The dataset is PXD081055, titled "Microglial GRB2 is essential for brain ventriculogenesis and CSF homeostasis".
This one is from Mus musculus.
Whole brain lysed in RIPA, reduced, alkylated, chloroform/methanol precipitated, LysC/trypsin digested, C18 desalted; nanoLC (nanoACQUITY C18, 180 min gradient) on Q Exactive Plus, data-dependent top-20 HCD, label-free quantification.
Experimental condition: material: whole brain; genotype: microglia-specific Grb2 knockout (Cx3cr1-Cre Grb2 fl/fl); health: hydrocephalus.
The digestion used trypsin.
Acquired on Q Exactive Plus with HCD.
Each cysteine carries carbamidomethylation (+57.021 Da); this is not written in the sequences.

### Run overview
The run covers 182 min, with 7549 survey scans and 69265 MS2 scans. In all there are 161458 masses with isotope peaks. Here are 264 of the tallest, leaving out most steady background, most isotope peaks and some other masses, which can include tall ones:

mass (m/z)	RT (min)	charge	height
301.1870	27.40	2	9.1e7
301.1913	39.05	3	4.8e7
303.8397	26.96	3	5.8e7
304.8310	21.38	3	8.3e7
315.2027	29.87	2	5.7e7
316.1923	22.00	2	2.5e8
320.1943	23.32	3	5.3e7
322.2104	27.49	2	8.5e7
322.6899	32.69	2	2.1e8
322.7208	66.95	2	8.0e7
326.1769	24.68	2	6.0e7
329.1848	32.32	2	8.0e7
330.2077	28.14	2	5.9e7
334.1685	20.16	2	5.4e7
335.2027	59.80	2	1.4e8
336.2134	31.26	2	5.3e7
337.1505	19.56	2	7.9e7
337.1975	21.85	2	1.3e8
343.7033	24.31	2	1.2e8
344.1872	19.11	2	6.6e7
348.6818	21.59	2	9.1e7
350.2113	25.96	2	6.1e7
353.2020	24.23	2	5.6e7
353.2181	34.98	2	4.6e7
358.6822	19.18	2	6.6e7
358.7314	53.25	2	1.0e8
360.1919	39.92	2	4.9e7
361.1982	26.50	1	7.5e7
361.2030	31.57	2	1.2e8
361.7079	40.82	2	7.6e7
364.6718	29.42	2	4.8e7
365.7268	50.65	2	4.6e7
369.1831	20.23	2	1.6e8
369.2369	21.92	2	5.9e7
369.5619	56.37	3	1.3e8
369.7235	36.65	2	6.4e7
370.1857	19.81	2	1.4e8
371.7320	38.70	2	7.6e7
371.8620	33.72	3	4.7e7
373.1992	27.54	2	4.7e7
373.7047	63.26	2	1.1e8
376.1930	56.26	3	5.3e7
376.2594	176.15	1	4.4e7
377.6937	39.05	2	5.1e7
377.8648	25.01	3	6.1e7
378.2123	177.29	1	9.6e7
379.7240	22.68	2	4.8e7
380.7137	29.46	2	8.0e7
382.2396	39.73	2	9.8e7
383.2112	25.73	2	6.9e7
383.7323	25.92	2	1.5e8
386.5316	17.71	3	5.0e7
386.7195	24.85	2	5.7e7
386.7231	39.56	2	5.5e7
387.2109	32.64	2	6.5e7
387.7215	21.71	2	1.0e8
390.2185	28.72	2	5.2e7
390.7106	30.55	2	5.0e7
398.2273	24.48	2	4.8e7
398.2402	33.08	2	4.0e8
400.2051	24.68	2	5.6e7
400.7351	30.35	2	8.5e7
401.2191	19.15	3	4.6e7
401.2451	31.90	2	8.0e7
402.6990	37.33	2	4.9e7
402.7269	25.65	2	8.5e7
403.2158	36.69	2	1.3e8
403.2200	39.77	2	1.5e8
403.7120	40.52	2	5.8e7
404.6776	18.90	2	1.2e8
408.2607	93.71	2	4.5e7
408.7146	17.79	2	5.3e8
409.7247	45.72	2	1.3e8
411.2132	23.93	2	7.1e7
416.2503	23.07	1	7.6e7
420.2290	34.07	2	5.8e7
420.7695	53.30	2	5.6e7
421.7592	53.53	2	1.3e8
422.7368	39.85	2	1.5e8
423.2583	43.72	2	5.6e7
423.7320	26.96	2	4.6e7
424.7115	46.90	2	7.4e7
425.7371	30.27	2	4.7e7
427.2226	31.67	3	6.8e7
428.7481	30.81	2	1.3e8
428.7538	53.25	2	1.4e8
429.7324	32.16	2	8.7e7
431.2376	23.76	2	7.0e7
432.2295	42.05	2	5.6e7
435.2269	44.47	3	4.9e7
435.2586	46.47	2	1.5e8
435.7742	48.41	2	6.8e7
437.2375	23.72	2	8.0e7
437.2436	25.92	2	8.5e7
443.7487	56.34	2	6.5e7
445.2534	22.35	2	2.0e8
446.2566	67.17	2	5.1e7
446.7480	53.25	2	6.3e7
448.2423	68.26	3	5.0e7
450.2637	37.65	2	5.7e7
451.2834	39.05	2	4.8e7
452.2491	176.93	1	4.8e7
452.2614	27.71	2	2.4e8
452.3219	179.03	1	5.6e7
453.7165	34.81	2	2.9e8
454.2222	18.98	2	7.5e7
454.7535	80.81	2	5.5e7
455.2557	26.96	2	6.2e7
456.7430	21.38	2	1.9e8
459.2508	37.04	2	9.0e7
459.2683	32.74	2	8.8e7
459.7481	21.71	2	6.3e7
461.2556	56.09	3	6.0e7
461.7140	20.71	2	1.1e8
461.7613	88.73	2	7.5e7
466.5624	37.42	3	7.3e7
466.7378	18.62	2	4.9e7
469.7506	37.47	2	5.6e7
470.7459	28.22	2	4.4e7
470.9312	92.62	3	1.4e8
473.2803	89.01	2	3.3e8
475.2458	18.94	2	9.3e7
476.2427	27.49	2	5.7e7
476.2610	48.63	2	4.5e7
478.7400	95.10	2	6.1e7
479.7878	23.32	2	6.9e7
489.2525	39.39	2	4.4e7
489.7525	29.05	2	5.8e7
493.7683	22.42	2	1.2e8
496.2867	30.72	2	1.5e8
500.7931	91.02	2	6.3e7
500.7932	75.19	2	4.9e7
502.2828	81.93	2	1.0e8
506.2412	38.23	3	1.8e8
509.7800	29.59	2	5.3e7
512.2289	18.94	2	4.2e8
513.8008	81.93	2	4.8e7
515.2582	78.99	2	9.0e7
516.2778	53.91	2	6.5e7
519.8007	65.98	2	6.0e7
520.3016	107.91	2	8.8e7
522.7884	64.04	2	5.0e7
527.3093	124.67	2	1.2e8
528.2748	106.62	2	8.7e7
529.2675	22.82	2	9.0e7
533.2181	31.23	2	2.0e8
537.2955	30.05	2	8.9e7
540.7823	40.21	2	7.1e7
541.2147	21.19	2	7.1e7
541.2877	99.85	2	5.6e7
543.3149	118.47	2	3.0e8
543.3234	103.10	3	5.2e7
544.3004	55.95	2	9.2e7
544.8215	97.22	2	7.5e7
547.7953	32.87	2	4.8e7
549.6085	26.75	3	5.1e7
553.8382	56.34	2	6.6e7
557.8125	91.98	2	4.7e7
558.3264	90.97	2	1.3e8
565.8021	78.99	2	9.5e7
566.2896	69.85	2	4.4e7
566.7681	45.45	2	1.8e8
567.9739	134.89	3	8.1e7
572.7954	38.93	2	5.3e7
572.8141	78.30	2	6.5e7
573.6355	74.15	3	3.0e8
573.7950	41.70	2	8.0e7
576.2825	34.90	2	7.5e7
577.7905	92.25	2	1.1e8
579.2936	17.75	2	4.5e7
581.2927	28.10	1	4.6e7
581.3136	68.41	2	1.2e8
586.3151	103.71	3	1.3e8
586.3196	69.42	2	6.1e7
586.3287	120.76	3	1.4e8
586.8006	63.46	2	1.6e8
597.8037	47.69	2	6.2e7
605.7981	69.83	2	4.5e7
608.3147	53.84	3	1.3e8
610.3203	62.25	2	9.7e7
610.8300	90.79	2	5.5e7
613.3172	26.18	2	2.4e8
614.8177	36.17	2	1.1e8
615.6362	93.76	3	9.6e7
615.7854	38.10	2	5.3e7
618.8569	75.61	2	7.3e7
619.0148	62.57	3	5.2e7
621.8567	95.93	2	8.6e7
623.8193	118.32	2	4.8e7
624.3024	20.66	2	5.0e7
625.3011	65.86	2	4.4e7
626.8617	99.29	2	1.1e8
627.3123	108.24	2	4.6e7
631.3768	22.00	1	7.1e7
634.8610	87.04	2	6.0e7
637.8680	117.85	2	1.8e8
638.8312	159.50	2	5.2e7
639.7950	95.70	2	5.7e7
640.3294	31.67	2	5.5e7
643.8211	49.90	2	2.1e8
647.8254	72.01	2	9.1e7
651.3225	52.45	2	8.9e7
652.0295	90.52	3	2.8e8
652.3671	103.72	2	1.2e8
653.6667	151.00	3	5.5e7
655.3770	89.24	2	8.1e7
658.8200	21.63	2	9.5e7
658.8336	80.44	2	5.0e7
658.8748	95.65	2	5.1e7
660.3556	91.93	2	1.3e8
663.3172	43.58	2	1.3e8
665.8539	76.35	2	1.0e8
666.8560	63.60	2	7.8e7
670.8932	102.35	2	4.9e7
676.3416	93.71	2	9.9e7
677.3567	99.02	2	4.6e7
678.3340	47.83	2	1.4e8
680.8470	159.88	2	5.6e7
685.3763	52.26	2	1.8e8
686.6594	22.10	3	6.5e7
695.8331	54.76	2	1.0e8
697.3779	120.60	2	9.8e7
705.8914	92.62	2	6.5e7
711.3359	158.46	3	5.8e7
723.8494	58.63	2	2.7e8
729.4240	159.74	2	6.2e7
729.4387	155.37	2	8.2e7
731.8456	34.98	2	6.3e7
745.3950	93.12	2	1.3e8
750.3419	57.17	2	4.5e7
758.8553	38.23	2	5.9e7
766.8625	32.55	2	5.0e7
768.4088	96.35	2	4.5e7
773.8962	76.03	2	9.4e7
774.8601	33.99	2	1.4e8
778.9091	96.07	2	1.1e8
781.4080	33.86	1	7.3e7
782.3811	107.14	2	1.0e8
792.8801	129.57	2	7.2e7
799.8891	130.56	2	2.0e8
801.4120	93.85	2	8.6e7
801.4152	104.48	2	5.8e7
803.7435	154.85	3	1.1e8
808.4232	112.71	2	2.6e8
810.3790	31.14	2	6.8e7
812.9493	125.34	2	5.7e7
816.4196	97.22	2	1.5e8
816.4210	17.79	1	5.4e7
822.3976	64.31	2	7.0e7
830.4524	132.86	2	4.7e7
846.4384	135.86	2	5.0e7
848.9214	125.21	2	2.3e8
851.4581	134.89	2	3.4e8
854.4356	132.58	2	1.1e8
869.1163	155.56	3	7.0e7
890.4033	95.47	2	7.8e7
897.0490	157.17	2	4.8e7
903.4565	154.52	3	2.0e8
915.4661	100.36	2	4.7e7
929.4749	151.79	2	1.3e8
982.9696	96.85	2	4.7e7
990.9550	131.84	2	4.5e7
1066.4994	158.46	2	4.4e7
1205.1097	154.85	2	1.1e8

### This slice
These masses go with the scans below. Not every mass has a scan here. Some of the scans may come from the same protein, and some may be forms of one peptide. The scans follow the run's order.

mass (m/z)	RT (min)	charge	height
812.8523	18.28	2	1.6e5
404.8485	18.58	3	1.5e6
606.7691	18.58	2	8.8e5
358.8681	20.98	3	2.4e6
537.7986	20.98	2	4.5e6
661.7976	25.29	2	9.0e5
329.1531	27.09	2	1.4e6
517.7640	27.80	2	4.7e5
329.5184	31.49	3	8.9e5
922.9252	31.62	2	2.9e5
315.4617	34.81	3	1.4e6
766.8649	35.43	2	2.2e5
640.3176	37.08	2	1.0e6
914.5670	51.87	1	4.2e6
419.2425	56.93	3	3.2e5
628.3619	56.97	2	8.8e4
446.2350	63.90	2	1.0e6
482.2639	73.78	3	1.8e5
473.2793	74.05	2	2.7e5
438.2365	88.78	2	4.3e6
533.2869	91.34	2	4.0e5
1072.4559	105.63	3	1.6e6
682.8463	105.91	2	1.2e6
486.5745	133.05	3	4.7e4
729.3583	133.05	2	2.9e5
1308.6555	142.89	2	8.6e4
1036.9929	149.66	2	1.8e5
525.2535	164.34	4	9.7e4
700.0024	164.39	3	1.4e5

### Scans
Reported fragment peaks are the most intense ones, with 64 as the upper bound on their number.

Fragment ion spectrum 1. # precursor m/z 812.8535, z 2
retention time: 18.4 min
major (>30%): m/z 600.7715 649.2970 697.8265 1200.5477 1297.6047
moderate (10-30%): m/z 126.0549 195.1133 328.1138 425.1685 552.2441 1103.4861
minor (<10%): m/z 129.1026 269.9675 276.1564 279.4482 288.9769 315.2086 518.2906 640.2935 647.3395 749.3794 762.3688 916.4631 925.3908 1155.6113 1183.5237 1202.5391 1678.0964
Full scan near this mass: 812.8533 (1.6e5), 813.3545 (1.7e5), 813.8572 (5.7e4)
Top hit: DDPPPPEDDENKEK
Posterior probability: 99%
Protein: S-phase kinase-associated protein 1 (Skp1, Q9WTX5)
Interpreted peaks:
- 129.1026: y1-H2O
- 195.1133: internal PP
- 276.1564: y2
- 328.1138: b3
- 425.1685: b4
- 518.2906: y4
- 552.2441: y9²⁺
- 600.7715: y10²⁺
- 640.2935: y11-H2O²⁺
- 647.3395: y5
- 649.2970: y11²⁺
- 697.8265: y12²⁺
- 762.3688: y6
- 1103.4861: y9
- 1183.5237: y10-NH3
- 1200.5477: y10
- 1297.6047: y11

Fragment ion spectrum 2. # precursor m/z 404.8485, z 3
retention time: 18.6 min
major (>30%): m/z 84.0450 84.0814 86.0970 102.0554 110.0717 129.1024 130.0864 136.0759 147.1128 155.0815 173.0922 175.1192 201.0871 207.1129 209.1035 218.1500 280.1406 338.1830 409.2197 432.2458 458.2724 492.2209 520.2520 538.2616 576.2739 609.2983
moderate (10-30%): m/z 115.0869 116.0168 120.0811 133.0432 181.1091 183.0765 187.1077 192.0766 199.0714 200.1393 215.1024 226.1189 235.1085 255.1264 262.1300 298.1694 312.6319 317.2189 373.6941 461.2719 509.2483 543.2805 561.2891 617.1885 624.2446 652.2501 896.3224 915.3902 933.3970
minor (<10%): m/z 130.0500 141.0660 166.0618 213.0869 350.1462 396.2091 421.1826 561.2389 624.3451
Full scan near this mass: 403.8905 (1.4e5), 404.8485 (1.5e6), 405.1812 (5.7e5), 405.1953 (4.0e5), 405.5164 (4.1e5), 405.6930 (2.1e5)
Top hit: AAHPDCEDVAK
Posterior probability: 95%
Protein: Armadillo repeat-containing protein 6 (Armc6, Q8BNU0)
Interpreted peaks:
- 84.0450: imm. E-H2O
- 84.0814: imm. K-NH3
- 102.0554: imm. E
- 110.0717: imm. H
- 115.0869: a2
- 129.1024: y1-H2O
- 130.0864: y1-NH3
- 133.0432: imm. C(cam)
- 147.1128: y1
- 200.1393: y2-H2O
- 218.1500: y2
- 262.1300: b3-H2O
- 280.1406: b3
- 317.2189: y3
- 350.1462: internal HPD
- 421.1826: internal AHPD
- 432.2458: y4
- 492.2209: b5
- 543.2805: y5-H2O
- 561.2891: y5
- 617.1885: internal PDCED
- 652.2501: b6
- 896.3224: b8
- 915.3902: y8-H2O
- 933.3970: y8

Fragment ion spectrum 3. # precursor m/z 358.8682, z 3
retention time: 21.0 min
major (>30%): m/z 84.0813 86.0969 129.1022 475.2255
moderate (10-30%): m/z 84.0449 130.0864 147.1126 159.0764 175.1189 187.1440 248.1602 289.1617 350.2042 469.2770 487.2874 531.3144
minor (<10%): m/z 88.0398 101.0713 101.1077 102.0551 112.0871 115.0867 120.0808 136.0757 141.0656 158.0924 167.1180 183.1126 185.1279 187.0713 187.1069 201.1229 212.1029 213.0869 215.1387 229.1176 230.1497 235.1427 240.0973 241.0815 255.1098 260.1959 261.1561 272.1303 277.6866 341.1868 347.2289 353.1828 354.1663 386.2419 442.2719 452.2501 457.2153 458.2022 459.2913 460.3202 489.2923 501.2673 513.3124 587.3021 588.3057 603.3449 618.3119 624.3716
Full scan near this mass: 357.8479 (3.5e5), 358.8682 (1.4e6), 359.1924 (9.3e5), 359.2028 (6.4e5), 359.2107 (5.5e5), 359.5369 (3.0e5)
Top hit: KVTGTLDANR
Posterior probability: 99%
Protein: Fascin (Fscn1, Q61553)
Interpreted peaks:
- 84.0813: imm. K-NH3
- 86.0969: imm. L/I
- 88.0398: imm. D
- 101.1077: a1
- 112.0871: imm. R-NH3
- 158.0924: y1-NH3
- 175.1189: y1
- 235.1427: b5-H2O²⁺
- 289.1617: y2
- 386.2419: b4
- 457.2153: y4-H2O
- 458.2022: y4-NH3
- 459.2913: a5
- 469.2770: b5-H2O
- 475.2255: y4
- 487.2874: b5
- 588.3057: y5

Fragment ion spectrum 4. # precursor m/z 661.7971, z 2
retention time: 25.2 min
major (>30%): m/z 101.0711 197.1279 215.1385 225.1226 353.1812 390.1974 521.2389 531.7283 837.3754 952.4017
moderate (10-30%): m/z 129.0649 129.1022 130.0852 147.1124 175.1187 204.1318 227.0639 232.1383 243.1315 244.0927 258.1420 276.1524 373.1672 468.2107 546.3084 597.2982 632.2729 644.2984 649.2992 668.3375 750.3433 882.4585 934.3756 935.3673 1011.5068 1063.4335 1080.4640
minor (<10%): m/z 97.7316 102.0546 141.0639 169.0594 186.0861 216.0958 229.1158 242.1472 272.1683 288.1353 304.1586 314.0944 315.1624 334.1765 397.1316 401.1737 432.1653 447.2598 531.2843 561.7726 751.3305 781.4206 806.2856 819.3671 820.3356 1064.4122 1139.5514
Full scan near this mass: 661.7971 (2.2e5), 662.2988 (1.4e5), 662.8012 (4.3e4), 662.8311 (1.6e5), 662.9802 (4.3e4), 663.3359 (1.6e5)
Top hit: ELQDSTQMNEK
Posterior probability: 99%
Protein: Cullin-2 (Cul2, Q9D4H8)
Interpreted peaks:
- 101.0711: imm. Q
- 102.0546: a1
- 129.1022: y1-H2O
- 130.0852: y1-NH3
- 147.1124: y1
- 215.1385: a2
- 216.0958: internal QD-CO
- 225.1226: b2-H2O
- 242.1472: internal LQ
- 243.1315: b2
- 244.0927: internal QD
- 258.1420: y2-H2O
- 276.1524: y2
- 353.1812: b3-H2O
- 373.1672: y3-NH3
- 390.1974: y3
- 468.2107: b4-H2O
- 521.2389: y4
- 531.7283: y9-H2O²⁺
- 632.2729: y5-NH3
- 649.2992: y5
- 750.3433: y6
- 819.3671: y7-H2O
- 837.3754: y7
- 935.3673: y8-NH3
- 952.4017: y8
- 1063.4335: y9-NH3
- 1080.4640: y9

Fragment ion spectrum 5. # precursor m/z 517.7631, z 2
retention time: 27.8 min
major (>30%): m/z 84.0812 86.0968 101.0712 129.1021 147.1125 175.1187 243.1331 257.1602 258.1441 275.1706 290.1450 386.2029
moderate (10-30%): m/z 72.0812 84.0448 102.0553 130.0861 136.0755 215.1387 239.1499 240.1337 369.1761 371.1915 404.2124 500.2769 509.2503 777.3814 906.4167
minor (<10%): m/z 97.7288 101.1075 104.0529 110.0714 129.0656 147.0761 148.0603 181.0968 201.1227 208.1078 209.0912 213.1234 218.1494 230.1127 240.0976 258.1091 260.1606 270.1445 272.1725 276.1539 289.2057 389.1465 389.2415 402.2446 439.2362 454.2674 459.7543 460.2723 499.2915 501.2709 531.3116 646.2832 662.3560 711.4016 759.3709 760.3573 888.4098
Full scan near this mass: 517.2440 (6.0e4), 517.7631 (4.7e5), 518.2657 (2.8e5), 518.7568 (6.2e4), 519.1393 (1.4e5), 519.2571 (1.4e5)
Top hit: KEKDSDGAGK
Posterior probability: 55%
Other possibilities: KGAMEELEK (20%); something unlisted (25%)
Another sequence also explains some of the peaks.
Protein: [F-actin]-monooxygenase MICAL3 (Mical3, Q8CJ19), if the peptide is right
Interpreted peaks, assuming the first:
- 84.0448: imm. E-H2O
- 84.0812: imm. K-NH3
- 101.1075: a1
- 102.0553: imm. E
- 129.1021: y1-H2O
- 130.0861: y1-NH3
- 147.1125: y1
- 240.1337: b2-H2O
- 257.1602: y3-H2O
- 258.1441: b2
- 275.1706: y3
- 501.2709: b4
- 509.2503: prec-NH3²⁺
- 759.3709: y8-H2O
- 760.3573: b7
- 777.3814: y8
- 888.4098: b9
- 906.4167: y9

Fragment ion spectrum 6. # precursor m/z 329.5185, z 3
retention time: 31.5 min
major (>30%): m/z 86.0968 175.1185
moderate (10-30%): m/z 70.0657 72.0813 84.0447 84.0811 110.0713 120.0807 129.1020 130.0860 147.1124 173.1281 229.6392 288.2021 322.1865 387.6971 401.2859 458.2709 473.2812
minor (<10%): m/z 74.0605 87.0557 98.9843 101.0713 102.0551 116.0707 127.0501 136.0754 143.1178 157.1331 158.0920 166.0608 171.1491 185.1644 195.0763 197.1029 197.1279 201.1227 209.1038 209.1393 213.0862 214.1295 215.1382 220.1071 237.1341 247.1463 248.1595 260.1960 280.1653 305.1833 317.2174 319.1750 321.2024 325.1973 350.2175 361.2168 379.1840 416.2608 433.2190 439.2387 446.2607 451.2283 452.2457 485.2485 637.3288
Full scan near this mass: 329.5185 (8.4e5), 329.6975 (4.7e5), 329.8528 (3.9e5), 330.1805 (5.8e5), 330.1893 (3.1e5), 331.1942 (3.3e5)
Top hit: LVHANFGTK
Posterior probability: 99%
Protein: Transferrin receptor protein 1 (Tfrc, Q62351)
Interpreted peaks:
- 72.0813: imm. V
- 74.0605: y1²⁺
- 84.0811: imm. K-NH3
- 86.0968: imm. L/I
- 87.0557: imm. N
- 110.0713: imm. H
- 116.0707: y2-NH3²⁺
- 120.0807: imm. F
- 129.1020: y1-H2O
- 130.0860: y1-NH3
- 147.1124: y1
- 185.1644: a2
- 248.1595: y2
- 305.1833: y3
- 350.2175: b3
- 379.1840: y7-NH3²⁺
- 387.6971: y7²⁺
- 452.2457: y4
- 637.3288: y6

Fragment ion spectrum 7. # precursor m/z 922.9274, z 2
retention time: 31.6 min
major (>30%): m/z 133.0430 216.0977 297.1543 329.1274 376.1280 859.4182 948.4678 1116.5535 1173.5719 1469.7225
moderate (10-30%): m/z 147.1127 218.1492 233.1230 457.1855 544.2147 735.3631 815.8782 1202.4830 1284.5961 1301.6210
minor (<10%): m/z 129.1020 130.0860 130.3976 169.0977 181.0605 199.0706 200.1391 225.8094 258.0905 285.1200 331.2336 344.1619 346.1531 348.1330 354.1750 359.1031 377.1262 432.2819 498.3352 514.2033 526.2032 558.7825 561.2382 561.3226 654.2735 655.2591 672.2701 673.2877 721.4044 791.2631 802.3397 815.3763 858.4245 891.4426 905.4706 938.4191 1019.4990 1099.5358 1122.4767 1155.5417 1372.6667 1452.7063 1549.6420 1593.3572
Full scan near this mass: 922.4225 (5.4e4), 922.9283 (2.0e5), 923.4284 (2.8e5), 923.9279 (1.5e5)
Top hit: SQCPAQGPAGSNEETIAK
Posterior probability: 99%
Protein: NAC-alpha domain-containing protein 1 (Nacad, Q5SWP3)
Interpreted peaks:
- 129.1020: y1-H2O
- 130.0860: y1-NH3
- 133.0430: imm. C(cam)
- 147.1127: y1
- 169.0977: internal PA
- 199.0706: b2-NH3
- 200.1391: y2-H2O
- 216.0977: b2
- 218.1492: y2
- 258.0905: internal CP
- 297.1543: internal PAQ
- 329.1274: internal CPA
- 331.2336: y3
- 348.1330: a3
- 354.1750: internal PAQG
- 359.1031: b3-NH3
- 376.1280: b3
- 432.2819: y4
- 457.1855: internal QCPA
- 526.2032: b5-H2O
- 544.2147: b5
- 558.7825: y11²⁺
- 561.3226: y5
- 672.2701: b6
- 735.3631: y15²⁺
- 815.3763: y16²⁺
- 891.4426: y8
- 948.4678: y9
- 1019.4990: y10
- 1099.5358: y11-NH3
- 1116.5535: y11
- 1173.5719: y12
- 1284.5961: y13-NH3
- 1301.6210: y13
- 1372.6667: y14
- 1452.7063: y15-NH3
- 1469.7225: y15

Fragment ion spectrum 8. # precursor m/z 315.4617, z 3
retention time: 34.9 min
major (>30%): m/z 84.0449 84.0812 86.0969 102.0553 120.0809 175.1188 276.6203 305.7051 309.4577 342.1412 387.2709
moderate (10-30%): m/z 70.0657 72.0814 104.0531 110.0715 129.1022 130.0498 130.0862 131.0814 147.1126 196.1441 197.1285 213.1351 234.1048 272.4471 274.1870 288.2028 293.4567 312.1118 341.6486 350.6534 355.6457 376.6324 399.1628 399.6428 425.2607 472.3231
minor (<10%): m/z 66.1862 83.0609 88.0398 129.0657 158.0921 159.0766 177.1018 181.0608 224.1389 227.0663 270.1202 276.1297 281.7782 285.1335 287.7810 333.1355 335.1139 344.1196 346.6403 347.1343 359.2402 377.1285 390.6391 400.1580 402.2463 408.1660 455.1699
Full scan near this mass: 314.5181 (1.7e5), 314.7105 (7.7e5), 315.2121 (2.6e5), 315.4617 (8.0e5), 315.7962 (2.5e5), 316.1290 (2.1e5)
Top hit: unassigned

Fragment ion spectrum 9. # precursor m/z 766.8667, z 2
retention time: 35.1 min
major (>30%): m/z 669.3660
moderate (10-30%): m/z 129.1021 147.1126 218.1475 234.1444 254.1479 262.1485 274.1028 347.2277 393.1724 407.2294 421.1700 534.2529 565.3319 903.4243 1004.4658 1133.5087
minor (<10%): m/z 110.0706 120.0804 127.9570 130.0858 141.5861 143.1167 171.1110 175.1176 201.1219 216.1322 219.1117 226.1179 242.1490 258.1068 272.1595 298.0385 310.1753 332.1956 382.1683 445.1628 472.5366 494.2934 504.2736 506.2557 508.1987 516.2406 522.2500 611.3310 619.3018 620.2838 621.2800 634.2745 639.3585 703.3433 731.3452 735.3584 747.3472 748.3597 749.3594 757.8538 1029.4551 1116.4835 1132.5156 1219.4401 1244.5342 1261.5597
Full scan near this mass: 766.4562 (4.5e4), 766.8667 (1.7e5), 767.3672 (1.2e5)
Top hit: ASLQETHFDSAQAK
Posterior probability: 90%
Protein: UBX domain-containing protein 7 (Ubxn7, Q6P5G6)
Interpreted peaks:
- 110.0706: imm. H
- 120.0804: imm. F
- 129.1021: y1-H2O
- 130.0858: y1-NH3
- 147.1126: y1
- 201.1219: y2-NH3
- 218.1475: y2
- 254.1479: b3-H2O
- 272.1595: b3
- 274.1028: internal DSA
- 421.1700: internal FDSA
- 504.2736: y5
- 619.3018: y6
- 731.3452: y13²⁺
- 748.3597: y7-H2O
- 749.3594: b7-H2O
- 757.8538: prec-H2O²⁺
- 903.4243: y8
- 1004.4658: y9
- 1029.4551: b9
- 1116.4835: b10
- 1133.5087: y10
- 1244.5342: y11-NH3
- 1261.5597: y11

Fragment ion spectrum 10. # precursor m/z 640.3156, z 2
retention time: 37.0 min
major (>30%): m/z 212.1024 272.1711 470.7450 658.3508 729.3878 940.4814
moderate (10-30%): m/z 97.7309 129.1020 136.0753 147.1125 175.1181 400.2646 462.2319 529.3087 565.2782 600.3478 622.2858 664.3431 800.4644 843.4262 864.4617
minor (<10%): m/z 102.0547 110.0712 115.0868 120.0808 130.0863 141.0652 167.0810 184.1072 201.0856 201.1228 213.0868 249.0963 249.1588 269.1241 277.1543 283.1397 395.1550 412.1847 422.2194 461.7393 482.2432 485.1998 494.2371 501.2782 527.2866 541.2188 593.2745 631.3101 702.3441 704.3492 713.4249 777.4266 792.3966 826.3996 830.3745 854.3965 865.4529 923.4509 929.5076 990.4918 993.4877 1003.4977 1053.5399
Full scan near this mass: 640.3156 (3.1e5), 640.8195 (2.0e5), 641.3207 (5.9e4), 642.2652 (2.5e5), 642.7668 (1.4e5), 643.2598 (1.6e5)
Top hit: AGGTESIVAAM(ox)TR
Posterior probability: 90%
Protein: Armadillo repeat-containing protein 6 (Armc6, Q8BNU0)
Interpreted peaks:
- 102.0547: imm. E
- 175.1181: y1
- 269.1241: b4-H2O
- 485.1998: b6-H2O
- 494.2371: y4
- 501.2782: y5-CH4SO
- 565.2782: y5
- 600.3478: y6-CH4SO
- 631.3101: prec-H2O²⁺
- 664.3431: y6
- 713.4249: y7-CH4SO
- 777.4266: y7
- 800.4644: y8-CH4SO
- 864.4617: y8
- 929.5076: y9-CH4SO
- 993.4877: y9

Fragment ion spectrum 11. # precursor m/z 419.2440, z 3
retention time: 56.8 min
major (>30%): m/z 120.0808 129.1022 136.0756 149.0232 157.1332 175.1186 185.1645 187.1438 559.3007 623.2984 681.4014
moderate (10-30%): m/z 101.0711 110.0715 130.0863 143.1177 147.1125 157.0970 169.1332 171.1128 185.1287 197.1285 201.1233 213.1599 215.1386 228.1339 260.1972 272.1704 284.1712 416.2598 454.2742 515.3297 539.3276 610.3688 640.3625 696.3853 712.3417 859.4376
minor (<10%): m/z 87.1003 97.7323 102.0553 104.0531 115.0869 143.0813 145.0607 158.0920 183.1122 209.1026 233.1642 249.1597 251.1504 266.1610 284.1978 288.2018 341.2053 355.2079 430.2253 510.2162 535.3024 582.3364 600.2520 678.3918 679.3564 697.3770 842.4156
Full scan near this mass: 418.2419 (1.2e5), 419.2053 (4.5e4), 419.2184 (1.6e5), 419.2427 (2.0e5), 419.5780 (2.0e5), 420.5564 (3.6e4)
Top hit: LVALYNQGHIK
Posterior probability: 99%
Protein: Synaptic vesicle membrane protein VAT-1 homolog (Vat1, Q62465)
Interpreted peaks:
- 101.0711: imm. Q
- 110.0715: imm. H
- 129.1022: y1-H2O
- 130.0863: y1-NH3
- 136.0756: imm. Y
- 147.1125: y1
- 185.1645: a2
- 213.1599: b2
- 260.1972: y2
- 284.1978: b3
- 430.2253: y7²⁺
- 454.2742: y4
- 582.3364: y5
- 679.3564: y6-NH3
- 696.3853: y6
- 842.4156: y7-NH3
- 859.4376: y7

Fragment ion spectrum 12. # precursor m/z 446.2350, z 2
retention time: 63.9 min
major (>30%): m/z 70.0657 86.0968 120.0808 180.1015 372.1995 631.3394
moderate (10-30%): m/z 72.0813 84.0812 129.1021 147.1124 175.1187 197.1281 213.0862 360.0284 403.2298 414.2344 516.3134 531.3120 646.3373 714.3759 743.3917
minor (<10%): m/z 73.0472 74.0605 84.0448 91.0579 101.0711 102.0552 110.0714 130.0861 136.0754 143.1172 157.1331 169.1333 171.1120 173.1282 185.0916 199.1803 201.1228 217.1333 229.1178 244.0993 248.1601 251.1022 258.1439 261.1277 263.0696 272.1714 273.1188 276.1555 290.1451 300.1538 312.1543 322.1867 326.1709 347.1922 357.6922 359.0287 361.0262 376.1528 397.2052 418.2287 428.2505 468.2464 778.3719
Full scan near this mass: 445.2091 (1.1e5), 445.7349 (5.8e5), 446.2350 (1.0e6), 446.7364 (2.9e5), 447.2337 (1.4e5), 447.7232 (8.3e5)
Top hit: LM(ox)DLLDR
Posterior probability: 99%
Protein: Rap1 GTPase-GDP dissociation stimulator 1 (Rap1gds1, E9Q912)
Interpreted peaks:
- 86.0968: imm. L/I
- 175.1187: y1
- 197.1281: b2-CH4SO
- 261.1277: b2
- 273.1188: y2-NH3
- 290.1451: y2
- 312.1543: b3-CH4SO
- 376.1528: b3
- 403.2298: y3
- 414.2344: prec-CH4SO²⁺
- 516.3134: y4
- 631.3394: y5
- 714.3759: y6-CH4SO
- 778.3719: y6

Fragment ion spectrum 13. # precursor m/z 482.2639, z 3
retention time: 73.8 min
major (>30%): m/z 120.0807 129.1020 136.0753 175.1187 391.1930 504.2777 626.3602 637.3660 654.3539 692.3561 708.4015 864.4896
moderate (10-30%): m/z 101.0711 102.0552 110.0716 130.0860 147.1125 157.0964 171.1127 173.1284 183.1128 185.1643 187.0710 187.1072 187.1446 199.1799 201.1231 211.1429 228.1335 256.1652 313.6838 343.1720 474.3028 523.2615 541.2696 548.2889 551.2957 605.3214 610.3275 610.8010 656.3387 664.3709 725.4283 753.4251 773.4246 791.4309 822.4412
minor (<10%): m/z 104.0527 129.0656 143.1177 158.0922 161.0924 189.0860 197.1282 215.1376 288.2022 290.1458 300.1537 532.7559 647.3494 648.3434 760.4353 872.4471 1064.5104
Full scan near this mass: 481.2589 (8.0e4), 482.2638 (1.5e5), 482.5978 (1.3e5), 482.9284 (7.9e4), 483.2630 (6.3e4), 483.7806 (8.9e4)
Top hit: GERPTLVSTLTDR
Posterior probability: 99%
Protein: [F-actin]-monooxygenase MICAL3 (Mical3, Q8CJ19)
Interpreted peaks:
- 102.0552: imm. E
- 158.0922: y1-NH3
- 175.1187: y1
- 187.0710: b2
- 290.1458: y2
- 343.1720: b3
- 391.1930: y3
- 504.2777: y4
- 523.2615: b5-H2O
- 541.2696: b5
- 605.3214: y5
- 626.3602: a6
- 654.3539: b6
- 692.3561: y6
- 725.4283: a7
- 753.4251: b7
- 791.4309: y7
- 822.4412: b8-H2O

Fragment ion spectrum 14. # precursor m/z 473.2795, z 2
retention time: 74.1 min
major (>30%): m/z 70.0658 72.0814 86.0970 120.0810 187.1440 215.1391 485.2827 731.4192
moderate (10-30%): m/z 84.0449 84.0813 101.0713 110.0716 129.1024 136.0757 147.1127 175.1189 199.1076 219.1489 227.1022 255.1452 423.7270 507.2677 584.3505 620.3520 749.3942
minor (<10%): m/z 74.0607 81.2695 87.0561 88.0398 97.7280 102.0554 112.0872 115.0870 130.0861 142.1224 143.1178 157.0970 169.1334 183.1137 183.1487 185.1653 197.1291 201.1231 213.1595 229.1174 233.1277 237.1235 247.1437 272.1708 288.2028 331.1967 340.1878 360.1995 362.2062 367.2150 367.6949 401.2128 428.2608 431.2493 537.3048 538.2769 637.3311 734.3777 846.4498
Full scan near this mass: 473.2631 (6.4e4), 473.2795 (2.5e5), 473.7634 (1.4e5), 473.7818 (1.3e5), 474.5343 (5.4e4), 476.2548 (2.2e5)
Top hit: TIFVGGVPR
Posterior probability: 99%
Protein: Cytoplasmic polyadenylation element-binding protein 2 (Cpeb2, Q812E0) (or a close relative)
Interpreted peaks:
- 70.0658: imm. P
- 72.0814: imm. V
- 74.0607: a1
- 86.0970: imm. L/I
- 112.0872: imm. R-NH3
- 120.0810: imm. F
- 129.1024: internal VG-CO
- 157.0970: internal VG
- 175.1189: y1
- 187.1440: a2
- 197.1291: b2-H2O
- 215.1391: b2
- 219.1489: internal FV-CO
- 247.1437: internal FV
- 255.1452: y2-NH3
- 272.1708: y2
- 362.2062: b3
- 428.2608: y4
- 485.2827: y5
- 584.3505: y6
- 731.4192: y7

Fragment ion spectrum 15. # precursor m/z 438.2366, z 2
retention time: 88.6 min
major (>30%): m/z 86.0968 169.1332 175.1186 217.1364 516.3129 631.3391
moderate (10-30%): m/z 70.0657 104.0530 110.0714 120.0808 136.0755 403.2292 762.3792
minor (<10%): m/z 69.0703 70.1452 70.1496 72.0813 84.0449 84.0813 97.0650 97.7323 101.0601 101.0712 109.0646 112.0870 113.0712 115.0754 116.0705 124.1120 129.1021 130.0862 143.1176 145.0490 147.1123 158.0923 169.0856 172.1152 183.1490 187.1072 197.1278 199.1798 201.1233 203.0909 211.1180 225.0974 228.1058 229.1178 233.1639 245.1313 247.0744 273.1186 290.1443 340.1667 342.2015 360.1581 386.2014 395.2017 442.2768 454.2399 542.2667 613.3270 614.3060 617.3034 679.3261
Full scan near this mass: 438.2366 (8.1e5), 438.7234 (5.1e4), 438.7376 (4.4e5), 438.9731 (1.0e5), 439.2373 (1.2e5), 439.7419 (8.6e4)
Against scan 12, the neutral mass is about 16.00 Da lighter. Recurring here: that scan's y1, y2, y3, y4 and y5. Moved by the same mass: that scan's b2 to 245.1313, b3 to 360.1581, y6 to 762.3792.
Top hit: LMDLLDR
Posterior probability: 99%
Protein: Rap1 GTPase-GDP dissociation stimulator 1 (Rap1gds1, E9Q912)
Interpreted peaks:
- 86.0968: imm. L/I
- 104.0530: imm. M
- 112.0870: imm. R-NH3
- 158.0923: y1-NH3
- 175.1186: y1
- 201.1233: internal DL-CO
- 217.1364: a2
- 229.1178: internal DL
- 245.1313: b2
- 247.0744: internal MD
- 273.1186: y2-NH3
- 290.1443: y2
- 342.2015: internal DLL
- 360.1581: b3
- 386.2014: y3-NH3
- 403.2292: y3
- 516.3129: y4
- 613.3270: y5-H2O
- 631.3391: y5
- 762.3792: y6

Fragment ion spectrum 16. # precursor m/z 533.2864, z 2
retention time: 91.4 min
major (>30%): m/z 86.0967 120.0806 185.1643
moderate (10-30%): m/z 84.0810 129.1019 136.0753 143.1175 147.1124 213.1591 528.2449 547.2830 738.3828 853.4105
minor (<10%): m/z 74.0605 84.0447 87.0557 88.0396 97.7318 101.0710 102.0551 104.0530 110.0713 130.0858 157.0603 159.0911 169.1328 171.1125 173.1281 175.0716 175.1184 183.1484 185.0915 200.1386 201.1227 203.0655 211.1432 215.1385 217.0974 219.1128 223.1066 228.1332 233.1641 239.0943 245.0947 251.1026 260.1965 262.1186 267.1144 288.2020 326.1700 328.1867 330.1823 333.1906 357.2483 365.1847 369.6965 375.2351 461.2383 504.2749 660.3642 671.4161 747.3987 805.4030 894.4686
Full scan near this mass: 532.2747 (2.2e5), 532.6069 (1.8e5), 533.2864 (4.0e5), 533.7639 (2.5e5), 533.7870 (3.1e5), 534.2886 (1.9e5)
Top hit: LVDPLYSMK
Posterior probability: 99%
Protein: Glucosamine-6-phosphate deaminase 2 (Gnpda2, Q9CRC9)
Interpreted peaks:
- 84.0810: imm. K-NH3
- 86.0967: imm. L/I
- 88.0396: imm. D
- 104.0530: imm. M
- 129.1019: y1-H2O
- 130.0858: y1-NH3
- 136.0753: imm. Y
- 147.1124: y1
- 183.1484: internal PL-CO
- 185.1643: a2
- 211.1432: internal PL
- 213.1591: b2
- 223.1066: internal YS-CO
- 251.1026: internal YS
- 326.1700: internal DPL
- 328.1867: b3
- 365.1847: y3
- 369.6965: y6²⁺
- 461.2383: internal PLYS
- 528.2449: y4
- 738.3828: y6
- 853.4105: y7

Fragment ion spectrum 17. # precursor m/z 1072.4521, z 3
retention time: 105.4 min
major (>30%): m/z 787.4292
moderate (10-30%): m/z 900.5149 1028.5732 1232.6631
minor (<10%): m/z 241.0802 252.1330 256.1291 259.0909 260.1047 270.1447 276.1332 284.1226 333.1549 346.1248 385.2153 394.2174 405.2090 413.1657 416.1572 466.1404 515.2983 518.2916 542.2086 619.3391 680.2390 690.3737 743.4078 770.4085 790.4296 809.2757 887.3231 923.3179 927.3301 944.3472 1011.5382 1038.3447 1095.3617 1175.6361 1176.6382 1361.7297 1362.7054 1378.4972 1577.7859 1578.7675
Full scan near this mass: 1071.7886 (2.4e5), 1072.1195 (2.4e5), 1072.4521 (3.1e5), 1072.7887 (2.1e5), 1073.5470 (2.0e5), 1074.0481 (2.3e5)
Top hit: VCSSM(ox)DDNDGPGEEESEEGFQIPATITER
Posterior probability: 85%
Other possibilities: something unlisted (15%)
Protein: non-specific serine/threonine protein kinase (Dclk1, Q8BQN2)
Interpreted peaks:
- 241.0802: internal EE-H2O
- 252.1330: internal PAT-H2O
- 259.0909: internal EE
- 260.1047: b2
- 270.1447: internal PAT
- 276.1332: internal FQ
- 284.1226: internal PGE
- 333.1549: internal GFQ
- 346.1248: internal EES
- 385.2153: y7-H2O²⁺
- 394.2174: y7²⁺
- 405.2090: y3
- 413.1657: internal PGEE
- 416.1572: b4-H2O
- 518.2916: y4
- 542.2086: internal PGEEE
- 619.3391: y5
- 690.3737: y6
- 770.4085: y7-NH3
- 787.4292: y7
- 900.5149: y8
- 1011.5382: y9-NH3
- 1028.5732: y9
- 1175.6361: y10
- 1176.6382: y10+i
- 1232.6631: y11
- 1577.7859: y14

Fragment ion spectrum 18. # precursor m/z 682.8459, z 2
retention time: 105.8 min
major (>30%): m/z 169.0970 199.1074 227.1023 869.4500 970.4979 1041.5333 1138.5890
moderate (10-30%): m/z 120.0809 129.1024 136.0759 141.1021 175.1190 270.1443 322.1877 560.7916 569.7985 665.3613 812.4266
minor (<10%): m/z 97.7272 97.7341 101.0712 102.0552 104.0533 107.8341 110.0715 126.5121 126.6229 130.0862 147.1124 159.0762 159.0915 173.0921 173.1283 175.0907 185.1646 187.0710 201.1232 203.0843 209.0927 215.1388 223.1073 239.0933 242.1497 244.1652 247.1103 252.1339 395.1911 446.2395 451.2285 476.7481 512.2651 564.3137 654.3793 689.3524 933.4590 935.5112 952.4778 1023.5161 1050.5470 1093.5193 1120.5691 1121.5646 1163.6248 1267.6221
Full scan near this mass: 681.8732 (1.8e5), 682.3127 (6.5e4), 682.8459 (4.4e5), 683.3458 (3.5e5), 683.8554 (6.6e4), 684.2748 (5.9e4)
Top hit: PEPATGFTLEFR
Posterior probability: 99%
Protein: Fascin (Fscn1, Q61553)
Interpreted peaks:
- 102.0552: imm. E
- 120.0809: imm. F
- 141.1021: internal PA-CO
- 159.0762: internal TG
- 169.0970: internal PA
- 173.0921: internal AT
- 175.1190: y1
- 199.1074: a2
- 209.0927: b2-H2O
- 215.1388: internal TL
- 227.1023: b2
- 252.1339: internal PAT-H2O
- 270.1443: internal PAT
- 322.1877: y2
- 395.1911: b4
- 451.2285: y3
- 476.7481: y8-H2O²⁺
- 512.2651: y9-H2O²⁺
- 560.7916: y10-H2O²⁺
- 564.3137: y4
- 569.7985: y10²⁺
- 665.3613: y5
- 812.4266: y6
- 869.4500: y7
- 952.4778: y8-H2O
- 970.4979: y8
- 1023.5161: y9-H2O
- 1041.5333: y9
- 1120.5691: y10-H2O
- 1121.5646: y10-NH3
- 1138.5890: y10
- 1267.6221: y11

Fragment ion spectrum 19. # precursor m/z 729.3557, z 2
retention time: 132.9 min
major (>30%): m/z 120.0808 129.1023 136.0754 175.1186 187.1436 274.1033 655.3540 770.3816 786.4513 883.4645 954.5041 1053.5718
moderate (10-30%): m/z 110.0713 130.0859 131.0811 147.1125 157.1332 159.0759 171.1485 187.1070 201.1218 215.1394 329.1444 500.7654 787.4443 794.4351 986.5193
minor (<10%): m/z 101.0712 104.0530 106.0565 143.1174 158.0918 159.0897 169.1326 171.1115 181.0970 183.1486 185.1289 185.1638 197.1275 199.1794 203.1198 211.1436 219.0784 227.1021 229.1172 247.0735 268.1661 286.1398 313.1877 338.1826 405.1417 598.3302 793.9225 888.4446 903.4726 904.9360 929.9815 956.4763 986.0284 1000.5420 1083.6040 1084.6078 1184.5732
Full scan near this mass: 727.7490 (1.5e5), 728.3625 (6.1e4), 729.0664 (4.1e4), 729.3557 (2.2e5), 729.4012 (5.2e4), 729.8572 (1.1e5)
Top hit: SADMVALDGFLYR
Posterior probability: 99%
Protein: Kelch repeat and BTB domain-containing protein 11 (Kbtbd11, Q8BNW9)
Interpreted peaks:
- 104.0530: imm. M
- 120.0808: imm. F
- 131.0811: a2
- 136.0754: imm. Y
- 143.1174: internal VA-CO
- 157.1332: internal AL-CO
- 158.0918: y1-NH3
- 159.0759: b2
- 171.1115: internal VA
- 175.1186: y1
- 185.1289: internal AL
- 201.1218: internal LD-CO
- 219.0784: internal DM-CO
- 229.1172: internal LD
- 247.0735: internal DM
- 274.1033: b3
- 286.1398: internal LDG
- 338.1826: y2
- 405.1417: b4
- 598.3302: y4
- 655.3540: y5
- 770.3816: y6
- 883.4645: y7
- 954.5041: y8
- 1053.5718: y9

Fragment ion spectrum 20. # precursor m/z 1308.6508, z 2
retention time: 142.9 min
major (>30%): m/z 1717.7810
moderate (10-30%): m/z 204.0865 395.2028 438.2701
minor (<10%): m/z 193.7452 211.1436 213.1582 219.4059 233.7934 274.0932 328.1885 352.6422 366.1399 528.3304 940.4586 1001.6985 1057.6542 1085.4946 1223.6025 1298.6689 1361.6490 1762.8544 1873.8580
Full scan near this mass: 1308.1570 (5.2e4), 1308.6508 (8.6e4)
Top hit: VLLTSIDGVPGSDYINANYIDGYR selected as M+1
Posterior probability: 90%
Protein: Receptor-type tyrosine-protein phosphatase F (Ptprf, A2A8L5)
Interpreted peaks:
- 213.1582: b2
- 395.2028: y3
- 1085.4946: y9
- 1361.6490: y11
- 1717.7810: y15
- 1873.8580: y17

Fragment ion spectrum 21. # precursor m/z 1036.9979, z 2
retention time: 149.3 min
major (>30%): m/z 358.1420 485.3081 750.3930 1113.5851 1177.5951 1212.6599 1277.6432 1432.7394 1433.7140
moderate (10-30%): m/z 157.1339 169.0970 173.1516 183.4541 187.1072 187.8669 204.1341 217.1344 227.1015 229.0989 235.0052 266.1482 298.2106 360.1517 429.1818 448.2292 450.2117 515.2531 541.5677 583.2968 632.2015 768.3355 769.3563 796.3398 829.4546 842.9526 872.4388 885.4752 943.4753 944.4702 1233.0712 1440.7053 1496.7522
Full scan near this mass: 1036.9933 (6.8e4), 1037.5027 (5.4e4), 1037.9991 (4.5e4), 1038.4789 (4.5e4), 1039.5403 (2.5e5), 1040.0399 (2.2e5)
Top hit: APMEFGYVGIDSILEQM(ox)R selected as M+1
Posterior probability: 75%
Other possibilities: something unlisted (25%)
Protein: Septin-9 (Septin9, Q80UG5), if the peptide is right
Interpreted peaks:
- 169.0970: b2
- 429.1818: b4
- 450.2117: y3
- 796.3398: b7
- 1177.5951: y10
- 1212.6599: y11-CH4SO
- 1496.7522: y13

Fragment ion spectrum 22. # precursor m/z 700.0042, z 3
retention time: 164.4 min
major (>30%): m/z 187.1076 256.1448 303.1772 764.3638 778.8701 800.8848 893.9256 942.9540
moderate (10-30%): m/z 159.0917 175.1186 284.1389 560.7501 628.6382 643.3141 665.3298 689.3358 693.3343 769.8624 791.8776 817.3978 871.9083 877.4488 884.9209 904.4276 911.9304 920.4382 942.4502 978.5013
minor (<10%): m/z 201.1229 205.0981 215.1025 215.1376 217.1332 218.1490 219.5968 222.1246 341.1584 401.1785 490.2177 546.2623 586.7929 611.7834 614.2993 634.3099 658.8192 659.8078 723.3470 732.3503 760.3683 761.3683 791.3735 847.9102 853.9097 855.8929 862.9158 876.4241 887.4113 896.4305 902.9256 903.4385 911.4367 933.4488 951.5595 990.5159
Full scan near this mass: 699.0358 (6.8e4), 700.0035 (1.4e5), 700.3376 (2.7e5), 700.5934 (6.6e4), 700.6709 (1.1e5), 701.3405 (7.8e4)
Top hit: DVPWGVDSLITLAFQDQR + a potassium ion in place of a proton (+37.956 Da) (site open)
Posterior probability: 90%
Protein: Fascin (Fscn1, Q61553)
Interpreted peaks:
- 159.0917: imm. W
- 175.1186: y1
- 187.1076: a2
- 201.1229: internal SL
- 215.1025: b2
- 215.1376: internal IT
- 256.1448: internal PW-CO
- 284.1389: internal PW
- 303.1772: y2
- 341.1584: internal PWG
- 401.1785: y3-NH3
- 546.2623: y4
- 628.6382: y16³⁺
- 693.3343: y5
- 764.3638: y6
- 791.8776: y14-H2O²⁺
- 800.8848: y14²⁺
- 877.4488: y7
- 884.9209: y15-H2O²⁺
- 893.9256: y15²⁺
- 933.4488: y16-H2O²⁺
- 942.4502: y16²⁺
- 942.9540: y16²⁺+i
- 978.5013: y8

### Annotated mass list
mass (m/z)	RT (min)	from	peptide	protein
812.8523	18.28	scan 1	DDPPPPEDDENKEK	Skp1
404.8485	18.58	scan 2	AAHPDCEDVAK	Armc6
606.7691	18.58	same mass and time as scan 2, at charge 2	AAHPDCEDVAK	Armc6
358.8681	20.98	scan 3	KVTGTLDANR	Fscn1
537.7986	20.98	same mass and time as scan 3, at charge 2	KVTGTLDANR	Fscn1
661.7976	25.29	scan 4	ELQDSTQMNEK	Cul2
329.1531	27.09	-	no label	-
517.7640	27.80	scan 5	KEKDSDGAGK (uncertain)	Mical3, if the peptide is right
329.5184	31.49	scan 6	LVHANFGTK	Tfrc
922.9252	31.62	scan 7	SQCPAQGPAGSNEETIAK	Nacad
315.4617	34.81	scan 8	no label	-
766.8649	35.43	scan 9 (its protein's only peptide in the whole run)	ASLQETHFDSAQAK	Ubxn7 (rests on one peptide)
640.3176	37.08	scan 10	AGGTESIVAAM(ox)TR	Armc6
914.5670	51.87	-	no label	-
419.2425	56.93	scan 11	LVALYNQGHIK	Vat1
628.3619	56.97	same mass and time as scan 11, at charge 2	LVALYNQGHIK	Vat1
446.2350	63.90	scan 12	LM(ox)DLLDR	Rap1gds1
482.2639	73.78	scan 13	GERPTLVSTLTDR	Mical3
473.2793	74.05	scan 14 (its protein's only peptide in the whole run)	TIFVGGVPR	Cpeb2 (or a close relative) (rests on one peptide)
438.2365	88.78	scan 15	LMDLLDR	Rap1gds1
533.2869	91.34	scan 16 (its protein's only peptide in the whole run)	LVDPLYSMK	Gnpda2 (rests on one peptide)
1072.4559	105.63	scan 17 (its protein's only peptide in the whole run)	VCSSM(ox)DDNDGPGEEESEEGFQIPATITER	Dclk1 (rests on one peptide)
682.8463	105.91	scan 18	PEPATGFTLEFR	Fscn1
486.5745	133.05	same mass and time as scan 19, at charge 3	SADMVALDGFLYR	Kbtbd11
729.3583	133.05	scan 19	SADMVALDGFLYR	Kbtbd11
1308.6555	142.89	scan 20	VLLTSIDGVPGSDYINANYIDGYR selected as M+1	Ptprf
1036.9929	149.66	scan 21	APMEFGYVGIDSILEQM(ox)R selected as M+1 (uncertain)	Septin9, if the peptide is right
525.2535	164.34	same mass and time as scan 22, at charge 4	DVPWGVDSLITLAFQDQR plus a potassium ion in place of a proton (+37.956 Da), site not determined	Fscn1
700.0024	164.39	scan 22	DVPWGVDSLITLAFQDQR plus a potassium ion in place of a proton (+37.956 Da), site not determined	Fscn1

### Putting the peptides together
- Scans 2 and 10: 2 peptides of Armadillo repeat-containing protein 6 (Armc6, Q8BNU0). These scans cover residues 334-346 and 433-443 of its 468 residues.
- Scans 3, 18 and 22: 3 peptides of Fascin (Fscn1, Q61553). These scans cover residues 168-185, 206-217 and 399-408 of its 493 residues.